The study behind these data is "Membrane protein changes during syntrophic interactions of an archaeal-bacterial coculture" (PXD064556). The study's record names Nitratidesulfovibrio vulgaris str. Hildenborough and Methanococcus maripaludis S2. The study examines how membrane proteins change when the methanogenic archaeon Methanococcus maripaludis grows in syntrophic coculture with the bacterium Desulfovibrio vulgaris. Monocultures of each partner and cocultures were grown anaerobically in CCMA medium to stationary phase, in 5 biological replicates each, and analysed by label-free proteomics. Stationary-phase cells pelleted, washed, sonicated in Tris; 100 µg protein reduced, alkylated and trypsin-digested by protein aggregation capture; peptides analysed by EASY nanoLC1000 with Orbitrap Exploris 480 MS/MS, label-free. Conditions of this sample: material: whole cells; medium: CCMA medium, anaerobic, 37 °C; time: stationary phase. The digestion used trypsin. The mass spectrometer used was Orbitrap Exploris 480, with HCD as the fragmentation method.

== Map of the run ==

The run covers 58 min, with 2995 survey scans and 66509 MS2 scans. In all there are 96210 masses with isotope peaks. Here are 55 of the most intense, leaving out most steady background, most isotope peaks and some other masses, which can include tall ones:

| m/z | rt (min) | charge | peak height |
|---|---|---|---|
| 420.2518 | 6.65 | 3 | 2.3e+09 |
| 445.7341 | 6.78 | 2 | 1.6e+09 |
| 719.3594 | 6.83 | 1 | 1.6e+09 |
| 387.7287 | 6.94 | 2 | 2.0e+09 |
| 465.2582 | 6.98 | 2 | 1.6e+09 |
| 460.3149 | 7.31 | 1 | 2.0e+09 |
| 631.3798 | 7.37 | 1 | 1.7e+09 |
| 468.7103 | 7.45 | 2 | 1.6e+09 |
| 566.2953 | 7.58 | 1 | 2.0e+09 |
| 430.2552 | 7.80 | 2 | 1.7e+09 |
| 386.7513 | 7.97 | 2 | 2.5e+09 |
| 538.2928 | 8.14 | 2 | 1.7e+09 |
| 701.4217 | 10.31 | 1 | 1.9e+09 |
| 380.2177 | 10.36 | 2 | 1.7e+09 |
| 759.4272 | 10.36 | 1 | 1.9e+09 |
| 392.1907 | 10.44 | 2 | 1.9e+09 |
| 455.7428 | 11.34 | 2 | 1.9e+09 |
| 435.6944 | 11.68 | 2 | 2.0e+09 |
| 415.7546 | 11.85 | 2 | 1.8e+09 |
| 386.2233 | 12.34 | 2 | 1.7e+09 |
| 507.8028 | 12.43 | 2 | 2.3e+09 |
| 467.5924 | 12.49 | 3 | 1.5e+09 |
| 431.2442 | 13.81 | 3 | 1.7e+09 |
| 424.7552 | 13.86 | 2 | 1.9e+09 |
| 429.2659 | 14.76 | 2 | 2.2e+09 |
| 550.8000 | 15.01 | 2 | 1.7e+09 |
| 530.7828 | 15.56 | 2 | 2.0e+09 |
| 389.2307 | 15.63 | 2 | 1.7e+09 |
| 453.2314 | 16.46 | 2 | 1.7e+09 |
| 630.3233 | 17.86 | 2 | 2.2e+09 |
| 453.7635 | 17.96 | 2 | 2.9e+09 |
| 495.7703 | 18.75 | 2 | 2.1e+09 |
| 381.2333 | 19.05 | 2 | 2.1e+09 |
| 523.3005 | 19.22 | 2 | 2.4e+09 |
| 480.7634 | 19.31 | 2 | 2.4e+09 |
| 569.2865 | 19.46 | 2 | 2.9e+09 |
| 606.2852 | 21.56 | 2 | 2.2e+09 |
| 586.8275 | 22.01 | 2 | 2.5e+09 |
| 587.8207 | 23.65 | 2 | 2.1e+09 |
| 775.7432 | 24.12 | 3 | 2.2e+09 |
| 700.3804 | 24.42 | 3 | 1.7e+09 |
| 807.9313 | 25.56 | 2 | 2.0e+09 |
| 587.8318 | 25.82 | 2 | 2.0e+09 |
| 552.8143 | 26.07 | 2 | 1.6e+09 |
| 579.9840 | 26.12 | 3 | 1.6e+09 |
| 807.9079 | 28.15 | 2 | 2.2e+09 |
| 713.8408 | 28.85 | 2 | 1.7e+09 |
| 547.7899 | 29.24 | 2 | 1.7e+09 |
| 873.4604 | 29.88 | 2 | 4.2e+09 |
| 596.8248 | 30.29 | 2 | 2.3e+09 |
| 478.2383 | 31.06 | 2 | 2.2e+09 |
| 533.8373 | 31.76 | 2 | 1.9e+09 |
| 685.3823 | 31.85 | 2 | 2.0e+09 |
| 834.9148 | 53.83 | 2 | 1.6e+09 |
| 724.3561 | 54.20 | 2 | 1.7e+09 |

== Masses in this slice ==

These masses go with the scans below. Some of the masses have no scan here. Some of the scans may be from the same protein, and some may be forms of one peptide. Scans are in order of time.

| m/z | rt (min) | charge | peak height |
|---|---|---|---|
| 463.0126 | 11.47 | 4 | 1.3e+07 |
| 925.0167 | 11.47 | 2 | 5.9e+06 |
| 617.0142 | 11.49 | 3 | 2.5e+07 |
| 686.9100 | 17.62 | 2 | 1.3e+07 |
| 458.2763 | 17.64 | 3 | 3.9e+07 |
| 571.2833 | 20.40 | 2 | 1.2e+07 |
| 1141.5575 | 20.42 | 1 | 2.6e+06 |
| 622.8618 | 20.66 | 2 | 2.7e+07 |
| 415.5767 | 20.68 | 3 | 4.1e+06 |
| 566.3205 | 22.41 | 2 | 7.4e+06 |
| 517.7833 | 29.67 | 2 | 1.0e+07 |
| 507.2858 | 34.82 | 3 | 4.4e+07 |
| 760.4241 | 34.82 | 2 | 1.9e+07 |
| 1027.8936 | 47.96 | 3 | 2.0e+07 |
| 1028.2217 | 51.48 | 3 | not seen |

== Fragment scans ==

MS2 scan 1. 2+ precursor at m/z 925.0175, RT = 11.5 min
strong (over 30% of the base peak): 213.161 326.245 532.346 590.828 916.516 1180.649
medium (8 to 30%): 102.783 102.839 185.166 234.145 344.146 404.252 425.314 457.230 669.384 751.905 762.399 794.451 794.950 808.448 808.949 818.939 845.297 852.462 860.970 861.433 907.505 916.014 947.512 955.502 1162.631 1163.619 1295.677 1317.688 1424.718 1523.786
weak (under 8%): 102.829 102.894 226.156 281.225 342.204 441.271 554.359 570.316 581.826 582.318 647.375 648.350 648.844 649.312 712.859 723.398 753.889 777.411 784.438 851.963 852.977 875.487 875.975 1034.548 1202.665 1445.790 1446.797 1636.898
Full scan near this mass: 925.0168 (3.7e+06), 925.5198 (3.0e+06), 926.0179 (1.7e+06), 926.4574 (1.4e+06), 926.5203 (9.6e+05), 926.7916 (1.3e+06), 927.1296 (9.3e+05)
Peak identities: 185.166 (a2), 213.161 (b2), 226.156 (int(PK)), 234.145 (y2), 326.245 (b3), 342.204 (int(IVE)), 344.146 (int(VED)), 404.252 (y4), 425.314 (b4), 457.230 (int(IVED)), 532.346 (y5), 554.359 (b5), 581.826 (y11-H2O(2+)), 582.318 (y11-NH3(2+)), 590.828 (y11(2+)), 647.375 (y6), 649.312 (int(PKGNHD)), 669.384 (b6), 712.859 (y13(2+)), 723.398 (b13(2+)), 751.905 (b14(2+)), 753.889 (y14-NH3(2+)), 762.399 (y14(2+)), 784.438 (y7), 808.448 (b15(2+)), 808.949 (b15(2+)+i), 818.939 (y15(2+)), 851.963 (b16(2+)), 852.462 (b16(2+)+i), 875.487 (y16(2+)), 916.014 (precursor-H2O(2+)), 916.516 (precursor-H2O(2+)+i), 955.502 (y9), 1162.631 (y11-H2O), 1163.619 (y11-NH3), 1180.649 (y11), 1202.665 (b11), 1295.677 (y12), 1317.688 (b12), 1424.718 (y13), 1445.790 (b13), 1446.797 (b13+i), 1523.786 (y14)
Potential peptides:
1. VLIVEDPKGNHDKGISK [99%]
Protein: Uncharacterized protein (MMP1498, Q6LX54, Methanococcus maripaludis)

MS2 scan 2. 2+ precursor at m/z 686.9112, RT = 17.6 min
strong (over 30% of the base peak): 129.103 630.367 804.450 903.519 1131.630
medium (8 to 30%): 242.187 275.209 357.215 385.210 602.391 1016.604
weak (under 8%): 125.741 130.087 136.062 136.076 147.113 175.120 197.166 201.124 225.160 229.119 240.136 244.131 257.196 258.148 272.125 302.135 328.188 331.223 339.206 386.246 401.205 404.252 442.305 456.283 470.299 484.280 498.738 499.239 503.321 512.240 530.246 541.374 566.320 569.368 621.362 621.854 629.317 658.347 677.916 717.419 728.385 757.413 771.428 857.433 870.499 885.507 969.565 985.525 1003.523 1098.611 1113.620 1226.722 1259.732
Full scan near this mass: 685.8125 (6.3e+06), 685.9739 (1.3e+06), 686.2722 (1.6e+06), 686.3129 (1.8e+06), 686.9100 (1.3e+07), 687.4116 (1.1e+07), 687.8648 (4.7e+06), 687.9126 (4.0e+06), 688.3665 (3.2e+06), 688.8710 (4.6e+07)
Peak identities: 129.103 (y1-H2O), 130.087 (y1-NH3), 147.113 (y1), 201.124 (int(DI-CO)), 225.160 (b2-NH3), 229.119 (int(DI)), 240.136 (int(EK-H2O)), 242.187 (b2), 244.131 (int(KD)), 257.196 (y2-H2O), 258.148 (int(EK)), 275.209 (y2), 302.135 (int(VSD)), 328.188 (int(DIV)), 339.206 (b3-H2O), 357.215 (b3), 386.246 (y3-H2O), 401.205 (int(VSDV)), 404.252 (y3), 442.305 (a4), 456.283 (int(KDIV)), 470.299 (b4), 503.321 (y4), 541.374 (a5), 566.320 (y10(2+)), 569.368 (b5), 602.391 (y5), 621.362 (y11-H2O(2+)), 621.854 (y11-NH3(2+)), 630.367 (y11(2+)), 717.419 (y6), 771.428 (b7), 804.450 (y7), 870.499 (b8), 885.507 (y8-H2O), 903.519 (y8), 969.565 (b9), 1016.604 (y9), 1098.611 (b10), 1113.620 (y10-H2O), 1131.630 (y10), 1259.732 (y11)
Potential peptides:
1. IKDIVSDVVEKK [99%]
Protein: Uncharacterized protein (MMP1498, Q6LX54, Methanococcus maripaludis)

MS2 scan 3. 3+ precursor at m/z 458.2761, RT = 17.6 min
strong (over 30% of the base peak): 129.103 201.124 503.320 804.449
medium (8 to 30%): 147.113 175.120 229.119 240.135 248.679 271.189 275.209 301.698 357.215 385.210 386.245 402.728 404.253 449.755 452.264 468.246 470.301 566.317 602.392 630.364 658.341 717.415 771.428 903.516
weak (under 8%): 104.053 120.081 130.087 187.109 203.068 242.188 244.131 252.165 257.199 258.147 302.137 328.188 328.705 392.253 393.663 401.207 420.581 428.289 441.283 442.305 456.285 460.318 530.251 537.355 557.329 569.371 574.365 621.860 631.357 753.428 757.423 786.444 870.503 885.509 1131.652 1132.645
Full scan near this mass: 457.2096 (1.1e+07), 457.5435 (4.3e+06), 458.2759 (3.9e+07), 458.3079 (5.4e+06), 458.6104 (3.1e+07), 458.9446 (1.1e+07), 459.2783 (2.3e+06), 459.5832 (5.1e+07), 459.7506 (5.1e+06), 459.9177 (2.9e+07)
Same neutral mass as scan 2, in a different charge state and at about the same time. The peaks in common include scan 2's y3, y4, y5, y6, y7, y8, y10(2+) and y11(2+).
Peak identities: 129.103 (y1-H2O), 130.087 (y1-NH3), 147.113 (y1), 187.109 (int(VS)), 201.124 (int(DI-CO)), 203.068 (int(SD)), 229.119 (int(DI)), 240.135 (int(EK-H2O)), 242.188 (b2), 244.131 (int(KD)), 252.165 (y4(2+)), 257.199 (y2-H2O), 258.147 (int(EK)), 275.209 (y2), 301.698 (y5(2+)), 302.137 (int(VSD)), 328.188 (int(DIV)), 328.705 (b6(2+)), 357.215 (b3), 386.245 (y3-H2O), 401.207 (int(VSDV)), 402.728 (y7(2+)), 404.253 (y3), 420.581 (y11(3+)), 442.305 (a4), 452.264 (y8(2+)), 456.285 (int(KDIV)), 470.301 (b4), 503.320 (y4), 566.317 (y10(2+)), 569.371 (b5), 602.392 (y5), 621.860 (y11-NH3(2+)), 630.364 (y11(2+)), 717.415 (y6), 753.428 (b7-H2O), 771.428 (b7), 786.444 (y7-H2O), 804.449 (y7), 870.503 (b8), 885.509 (y8-H2O), 903.516 (y8)
Potential peptides:
1. IKDIVSDVVEKK [99%]
Protein: Uncharacterized protein (MMP1498, Q6LX54, Methanococcus maripaludis)

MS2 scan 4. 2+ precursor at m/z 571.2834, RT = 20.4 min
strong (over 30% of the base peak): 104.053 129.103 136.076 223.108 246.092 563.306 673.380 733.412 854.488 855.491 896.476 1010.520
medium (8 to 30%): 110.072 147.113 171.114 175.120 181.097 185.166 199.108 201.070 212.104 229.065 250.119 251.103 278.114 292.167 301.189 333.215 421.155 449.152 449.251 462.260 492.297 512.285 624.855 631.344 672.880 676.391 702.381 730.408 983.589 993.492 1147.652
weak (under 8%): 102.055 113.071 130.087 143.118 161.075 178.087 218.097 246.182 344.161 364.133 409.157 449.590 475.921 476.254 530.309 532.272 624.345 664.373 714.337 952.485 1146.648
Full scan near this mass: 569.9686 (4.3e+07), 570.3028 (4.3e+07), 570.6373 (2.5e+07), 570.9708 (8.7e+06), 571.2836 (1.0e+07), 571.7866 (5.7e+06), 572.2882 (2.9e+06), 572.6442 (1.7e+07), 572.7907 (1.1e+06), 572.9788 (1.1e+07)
Peak identities: 102.055 (imm(E)), 104.053 (imm(M)), 129.103 (y1-H2O), 130.087 (y1-NH3), 136.076 (imm(Y)), 143.118 (int(GI-CO)), 147.113 (y1), 171.114 (int(GI)), 218.097 (a2), 229.065 (b2-NH3), 246.092 (b2), 246.182 (y2), 250.119 (int(NY-CO)), 278.114 (int(NY)), 333.215 (y3), 409.157 (b3), 449.152 (b4-NH3), 462.260 (y4), 563.306 (y5), 676.391 (y6), 733.412 (y7), 896.476 (y8), 993.492 (y9-NH3), 1010.520 (y9)
Potential peptides:
1. MNYGITESVK [99%]
Protein: Uncharacterized protein (MMP1498, Q6LX54, Methanococcus maripaludis)

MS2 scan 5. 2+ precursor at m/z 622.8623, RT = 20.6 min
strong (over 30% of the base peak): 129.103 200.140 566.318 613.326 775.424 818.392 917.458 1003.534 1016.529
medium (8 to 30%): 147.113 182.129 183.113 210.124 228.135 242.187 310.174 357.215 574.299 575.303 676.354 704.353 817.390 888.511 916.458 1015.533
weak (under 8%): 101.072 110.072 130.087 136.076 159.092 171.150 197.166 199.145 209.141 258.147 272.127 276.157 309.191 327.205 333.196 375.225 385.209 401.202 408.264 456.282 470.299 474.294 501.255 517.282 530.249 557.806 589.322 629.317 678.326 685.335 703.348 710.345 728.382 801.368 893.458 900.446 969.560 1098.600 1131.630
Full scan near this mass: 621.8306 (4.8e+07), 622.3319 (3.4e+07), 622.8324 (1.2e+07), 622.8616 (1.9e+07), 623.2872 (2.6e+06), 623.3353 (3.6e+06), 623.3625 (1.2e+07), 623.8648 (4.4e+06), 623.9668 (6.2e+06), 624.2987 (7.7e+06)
Relative to scan 3, this peptide measures about 128.10 Da lighter. The peaks in common include scan 3's b2, b3, b4 and y1. Shifted by that mass: that scan's y3 to 276.157 (y2 here), y4 to 375.225 (y3 here), y5 to 474.294 (y4 here), y6 to 589.322 (y5 here), y7 to 676.354 (y6 here).
Peak identities: 129.103 (y1-H2O), 130.087 (y1-NH3), 147.113 (y1), 242.187 (b2), 258.147 (y2-H2O), 276.157 (y2), 357.215 (b3), 375.225 (y3), 401.202 (int(VSDV)), 456.282 (y4-H2O), 470.299 (b4), 474.294 (y4), 557.806 (y10-NH3(2+)), 566.318 (y10(2+)), 589.322 (y5), 676.354 (y6), 775.424 (y7), 888.511 (y8), 969.560 (b9), 1003.534 (y9), 1098.600 (b10), 1131.630 (y10)
Potential peptides:
1. IKDIVSDVVEK [99%]
Protein: Uncharacterized protein (MMP1498, Q6LX54, Methanococcus maripaludis)
Likely interfering peptide: QVVVNEGPSWK, 2+, precursor 621.83. Ions: 228.135 (b2), 327.205 (b3), 333.196 (y2), 517.282 (y4), 574.299 (y5), 703.348 (y6), 817.390 (y7), 916.458 (y8)

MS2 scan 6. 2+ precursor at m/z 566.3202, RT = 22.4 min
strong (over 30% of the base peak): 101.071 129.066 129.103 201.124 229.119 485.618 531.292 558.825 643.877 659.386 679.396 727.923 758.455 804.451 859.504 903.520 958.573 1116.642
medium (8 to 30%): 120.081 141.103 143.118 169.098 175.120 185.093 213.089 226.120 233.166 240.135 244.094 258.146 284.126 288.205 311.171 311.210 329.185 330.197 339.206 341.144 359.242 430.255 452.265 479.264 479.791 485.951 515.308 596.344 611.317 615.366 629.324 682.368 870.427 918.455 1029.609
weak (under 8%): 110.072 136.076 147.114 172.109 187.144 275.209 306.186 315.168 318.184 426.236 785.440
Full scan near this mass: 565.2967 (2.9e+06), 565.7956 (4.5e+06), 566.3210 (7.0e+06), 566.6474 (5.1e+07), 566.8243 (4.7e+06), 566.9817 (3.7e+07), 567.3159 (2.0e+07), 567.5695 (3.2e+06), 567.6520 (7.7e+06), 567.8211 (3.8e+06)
Relative to scan 3, the neutral mass is about 241.18 Da lighter. Recurring here: scan 3's y1, y2, y7, y8 and y8(2+). Shifted by that mass: scan 3's b4 to 229.119 (b2 here), b8 to 629.324 (b6 here).
Peak identities: 129.103 (y1-H2O), 147.114 (y1), 201.124 (a2), 229.119 (b2), 275.209 (y2), 452.265 (y8(2+)), 629.324 (b6), 804.451 (y7), 903.520 (y8)
Potential peptides:
1. DIVSDVVEKK [90%]
Protein: Uncharacterized protein (MMP1498, Q6LX54, Methanococcus maripaludis)
Likely interfering peptide: GADPAGISAVTVKGDIAR, 3+, precursor 566.65. Ions: 129.066 (b2), 175.120 (y1), 244.094 (b3), 359.242 (y3), 531.292 (y5), 659.386 (y6), 758.455 (y7), 859.504 (y8), 958.573 (y9), 1029.609 (y10), 1116.642 (y11)

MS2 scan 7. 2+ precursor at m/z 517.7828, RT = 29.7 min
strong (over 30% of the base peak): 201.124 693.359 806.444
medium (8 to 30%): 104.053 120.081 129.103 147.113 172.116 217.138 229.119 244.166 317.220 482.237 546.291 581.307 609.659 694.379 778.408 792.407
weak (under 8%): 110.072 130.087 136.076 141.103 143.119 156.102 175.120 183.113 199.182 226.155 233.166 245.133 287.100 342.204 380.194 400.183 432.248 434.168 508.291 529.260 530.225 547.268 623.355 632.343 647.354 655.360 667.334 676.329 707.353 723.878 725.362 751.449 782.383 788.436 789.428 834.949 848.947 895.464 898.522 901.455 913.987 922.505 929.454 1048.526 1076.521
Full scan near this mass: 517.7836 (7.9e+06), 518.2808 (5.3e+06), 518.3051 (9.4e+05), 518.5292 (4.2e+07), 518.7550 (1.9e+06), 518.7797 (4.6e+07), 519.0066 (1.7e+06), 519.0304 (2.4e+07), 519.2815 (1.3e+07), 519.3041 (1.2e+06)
Peak identities: 120.081 (imm(F)), 129.103 (y1-H2O), 130.087 (y1-NH3), 147.113 (y1), 201.124 (a2), 229.119 (b2), 287.100 (int(NDG)), 317.220 (y3), 342.204 (b3), 400.183 (int(NDGI)), 432.248 (y4), 434.168 (int(FNDG)), 529.260 (y5-NH3), 546.291 (y5), 676.329 (y6-NH3), 693.359 (y6), 788.436 (y7-H2O), 806.444 (y7)
Potential peptides:
1. DILFNDGIK [99%]
Protein: Uncharacterized protein (MMP1498, Q6LX54, Methanococcus maripaludis)

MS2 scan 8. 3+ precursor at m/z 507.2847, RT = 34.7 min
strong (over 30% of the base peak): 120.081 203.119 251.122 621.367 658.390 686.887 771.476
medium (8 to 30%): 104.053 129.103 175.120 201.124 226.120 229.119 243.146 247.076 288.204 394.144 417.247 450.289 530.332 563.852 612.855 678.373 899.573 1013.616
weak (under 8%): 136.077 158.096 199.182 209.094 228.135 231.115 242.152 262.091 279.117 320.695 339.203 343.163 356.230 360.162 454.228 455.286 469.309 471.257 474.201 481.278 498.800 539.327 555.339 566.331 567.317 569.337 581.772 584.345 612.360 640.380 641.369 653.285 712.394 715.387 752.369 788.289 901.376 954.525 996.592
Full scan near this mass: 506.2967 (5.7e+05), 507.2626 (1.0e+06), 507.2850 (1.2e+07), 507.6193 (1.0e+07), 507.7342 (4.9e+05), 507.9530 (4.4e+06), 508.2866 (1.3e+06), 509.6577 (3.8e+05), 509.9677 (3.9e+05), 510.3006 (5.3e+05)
Peak identities: 104.053 (imm(M)), 120.081 (imm(F)), 175.120 (y1), 201.124 (int(DL-CO)), 228.135 (int(LN)), 229.119 (int(DL)), 242.152 (int(LQ)), 243.146 (int(NK)), 247.076 (int(MD)), 251.122 (a2), 279.117 (b2), 288.204 (y2), 320.695 (y5-H2O(2+)), 343.163 (int(DLN)), 356.230 (int(LNK)), 360.162 (int(MDL)), 394.144 (b3), 417.247 (y3), 450.289 (y7(2+)), 471.257 (int(DLNK)), 474.201 (int(MDLN)), 498.800 (y8-NH3(2+)), 530.332 (y4), 555.339 (y9-NH3(2+)), 563.852 (y9(2+)), 612.360 (y10-H2O(2+)), 612.855 (y10-NH3(2+)), 621.367 (y10(2+)), 640.380 (y5-H2O), 641.369 (y5-NH3), 658.390 (y5), 678.373 (y11-NH3(2+)), 686.887 (y11(2+)), 771.476 (y6), 899.573 (y7), 996.592 (y8-NH3), 1013.616 (y8)
Potential peptides:
1. FMDLNKLQLELR [99%]
Protein: Uncharacterized protein (MMP1498, Q6LX54, Methanococcus maripaludis)

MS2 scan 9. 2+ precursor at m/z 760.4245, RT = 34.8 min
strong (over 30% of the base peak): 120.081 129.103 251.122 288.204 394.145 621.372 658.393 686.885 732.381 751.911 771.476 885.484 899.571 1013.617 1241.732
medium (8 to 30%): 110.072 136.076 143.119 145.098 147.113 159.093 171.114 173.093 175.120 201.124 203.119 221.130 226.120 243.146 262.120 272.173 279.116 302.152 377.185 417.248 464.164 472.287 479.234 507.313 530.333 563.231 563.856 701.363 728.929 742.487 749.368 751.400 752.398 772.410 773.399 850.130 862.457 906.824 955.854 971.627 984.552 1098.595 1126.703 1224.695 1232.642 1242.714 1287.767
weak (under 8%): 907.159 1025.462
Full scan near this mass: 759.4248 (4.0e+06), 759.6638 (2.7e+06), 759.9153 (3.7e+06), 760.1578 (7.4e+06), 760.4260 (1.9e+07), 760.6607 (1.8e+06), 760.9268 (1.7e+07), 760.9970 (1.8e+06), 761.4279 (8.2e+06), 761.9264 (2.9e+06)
The same neutral mass as scan 8, in a different charge state and at about the same time. Shared peaks include scan 8's y4, y5, y6, y7, y8, y9(2+), y10(2+) and y11(2+).
Peak identities: 120.081 (imm(F)), 175.120 (y1), 243.146 (int(NK)), 251.122 (a2), 279.116 (b2), 288.204 (y2), 394.145 (b3), 417.248 (y3), 507.313 (y8(2+)), 530.333 (y4), 563.856 (y9(2+)), 621.372 (y10(2+)), 658.393 (y5), 686.885 (y11(2+)), 749.368 (b6), 751.911 (precursor-NH3(2+)), 771.476 (y6), 862.457 (b7), 899.571 (y7), 1013.617 (y8), 1126.703 (y9), 1224.695 (y10-NH3), 1232.642 (b10), 1241.732 (y10)
Potential peptides:
1. FMDLNKLQLELR [99%]
Protein: Uncharacterized protein (MMP1498, Q6LX54, Methanococcus maripaludis)

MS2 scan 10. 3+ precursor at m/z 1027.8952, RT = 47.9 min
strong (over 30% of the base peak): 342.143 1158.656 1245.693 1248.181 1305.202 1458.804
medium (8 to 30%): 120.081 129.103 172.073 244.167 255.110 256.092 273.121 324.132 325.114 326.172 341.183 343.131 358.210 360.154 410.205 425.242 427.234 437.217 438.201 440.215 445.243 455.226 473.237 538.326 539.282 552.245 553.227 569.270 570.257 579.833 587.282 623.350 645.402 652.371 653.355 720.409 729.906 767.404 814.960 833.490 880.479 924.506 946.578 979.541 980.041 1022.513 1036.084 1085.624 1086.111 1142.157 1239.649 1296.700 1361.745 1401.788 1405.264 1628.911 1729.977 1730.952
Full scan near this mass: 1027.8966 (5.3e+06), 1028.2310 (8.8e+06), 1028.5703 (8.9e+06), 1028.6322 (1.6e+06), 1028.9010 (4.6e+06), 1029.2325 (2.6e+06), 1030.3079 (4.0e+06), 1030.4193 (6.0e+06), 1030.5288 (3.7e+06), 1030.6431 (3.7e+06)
Peak identities: 120.081 (imm(F)), 129.103 (y1-H2O), 172.073 (b2), 244.167 (y2), 255.110 (b3-H2O), 256.092 (b3-NH3), 273.121 (b3), 326.172 (int(PDL)), 341.183 (y3-NH3), 342.143 (b4-H2O), 358.210 (y3), 360.154 (b4), 425.242 (int(PDLV)), 440.215 (int(INPD)), 445.243 (a5), 455.226 (b5-H2O), 473.237 (b5), 538.326 (int(PDLVI)), 569.270 (b6-H2O), 570.257 (b6-NH3), 579.833 (y10(2+)), 587.282 (b6), 623.350 (y11(2+)), 653.355 (int(PDLVID)), 720.409 (y6), 729.906 (y14(2+)), 814.960 (y16(2+)), 833.490 (y7), 946.578 (y8), 979.541 (y19(2+)), 980.041 (y19(2+)+i), 1036.084 (y20(2+)), 1085.624 (y21(2+)), 1142.157 (y22(2+)), 1158.656 (y10), 1245.693 (y11), 1296.700 (y25-NH3(2+)), 1401.788 (y13), 1458.804 (y14), 1628.911 (y16)
Potential peptides:
1. NGTSINPDLVIDLTGIGGVSPDLISKFNPK [99%]
Protein: Uncharacterized protein (MMP1498, Q6LX54, Methanococcus maripaludis)

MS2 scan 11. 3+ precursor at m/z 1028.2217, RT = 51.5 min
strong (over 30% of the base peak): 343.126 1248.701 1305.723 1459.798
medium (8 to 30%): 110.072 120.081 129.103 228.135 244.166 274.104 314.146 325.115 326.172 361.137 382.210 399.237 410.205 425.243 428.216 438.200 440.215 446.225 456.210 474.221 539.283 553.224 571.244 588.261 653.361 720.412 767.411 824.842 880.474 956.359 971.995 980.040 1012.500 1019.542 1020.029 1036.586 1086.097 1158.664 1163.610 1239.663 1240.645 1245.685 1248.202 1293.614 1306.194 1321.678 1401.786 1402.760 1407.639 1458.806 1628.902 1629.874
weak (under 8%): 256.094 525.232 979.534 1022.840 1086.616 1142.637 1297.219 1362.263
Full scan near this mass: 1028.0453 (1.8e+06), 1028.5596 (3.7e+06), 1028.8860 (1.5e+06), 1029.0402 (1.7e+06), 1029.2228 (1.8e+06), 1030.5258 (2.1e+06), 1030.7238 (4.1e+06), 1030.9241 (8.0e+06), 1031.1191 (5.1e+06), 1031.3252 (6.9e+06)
Relative to scan 10, the neutral mass is about 0.98 Da heavier. The peaks in common include that scan's y2, y6, y10, y11, y13, y14, y16 and y19(2+). Shifted by that mass: that scan's b3 to 274.104, b4 to 361.137, b5 to 474.221, b6 to 588.261.
Peak identities: 120.081 (imm(F)), 129.103 (y1-H2O), 228.135 (int(GIG)), 244.166 (y2), 256.094 (b3-H2O), 274.104 (b3), 326.172 (int(PDL)), 343.126 (b4-H2O), 361.137 (b4), 425.243 (int(PDLV)), 440.215 (int(INPD)), 446.225 (a5), 456.210 (b5-H2O), 474.221 (b5), 571.244 (b6-NH3), 588.261 (b6), 720.412 (y6), 979.534 (y19(2+)), 980.040 (y19(2+)+i), 1012.500 (b10), 1158.664 (y10), 1239.663 (y24-NH3(2+)), 1245.685 (y11), 1248.202 (y24(2+)), 1401.786 (y13), 1458.806 (y14), 1459.798 (y14+i), 1628.902 (y16)
Potential peptides:
1. N(+0.98)GTSINPDLVIDLTGIGGVSPDLISKFNPK [85%]
Protein: Uncharacterized protein (MMP1498, Q6LX54, Methanococcus maripaludis)

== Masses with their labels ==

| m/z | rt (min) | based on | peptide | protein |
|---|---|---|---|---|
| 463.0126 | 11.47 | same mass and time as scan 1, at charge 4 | VLIVEDPKGNHDKGISK | Uncharacterized protein (Q6LX54) |
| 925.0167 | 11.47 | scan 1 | VLIVEDPKGNHDKGISK | Uncharacterized protein (Q6LX54) |
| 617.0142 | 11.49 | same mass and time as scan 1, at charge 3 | VLIVEDPKGNHDKGISK | Uncharacterized protein (Q6LX54) |
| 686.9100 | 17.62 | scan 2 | IKDIVSDVVEKK | Uncharacterized protein (Q6LX54) |
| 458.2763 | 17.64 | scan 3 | IKDIVSDVVEKK | Uncharacterized protein (Q6LX54) |
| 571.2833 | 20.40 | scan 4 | MNYGITESVK | Uncharacterized protein (Q6LX54) |
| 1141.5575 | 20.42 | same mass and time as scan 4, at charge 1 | MNYGITESVK | Uncharacterized protein (Q6LX54) |
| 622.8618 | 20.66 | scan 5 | IKDIVSDVVEK | Uncharacterized protein (Q6LX54) |
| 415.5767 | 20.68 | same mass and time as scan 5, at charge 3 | IKDIVSDVVEK | Uncharacterized protein (Q6LX54) |
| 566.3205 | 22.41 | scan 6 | DIVSDVVEKK | Uncharacterized protein (Q6LX54) |
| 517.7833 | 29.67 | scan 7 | DILFNDGIK | Uncharacterized protein (Q6LX54) |
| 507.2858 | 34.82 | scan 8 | FMDLNKLQLELR | Uncharacterized protein (Q6LX54) |
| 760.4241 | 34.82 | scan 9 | FMDLNKLQLELR | Uncharacterized protein (Q6LX54) |
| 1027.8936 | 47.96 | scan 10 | NGTSINPDLVIDLTGIGGVSPDLISKFNPK | Uncharacterized protein (Q6LX54) |
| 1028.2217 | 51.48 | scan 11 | N(+0.98)GTSINPDLVIDLTGIGGVSPDLISKFNPK | Uncharacterized protein (Q6LX54) |

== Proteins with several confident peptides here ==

- Scans 1, 2, 3, 4, 5, 6, 7, 8, 9, 10 and 11: 8 peptides of Uncharacterized protein (MMP1498, Q6LX54, Methanococcus maripaludis). These scans cover residues 1-10, 18-29 and 79-146 of its 260 residues.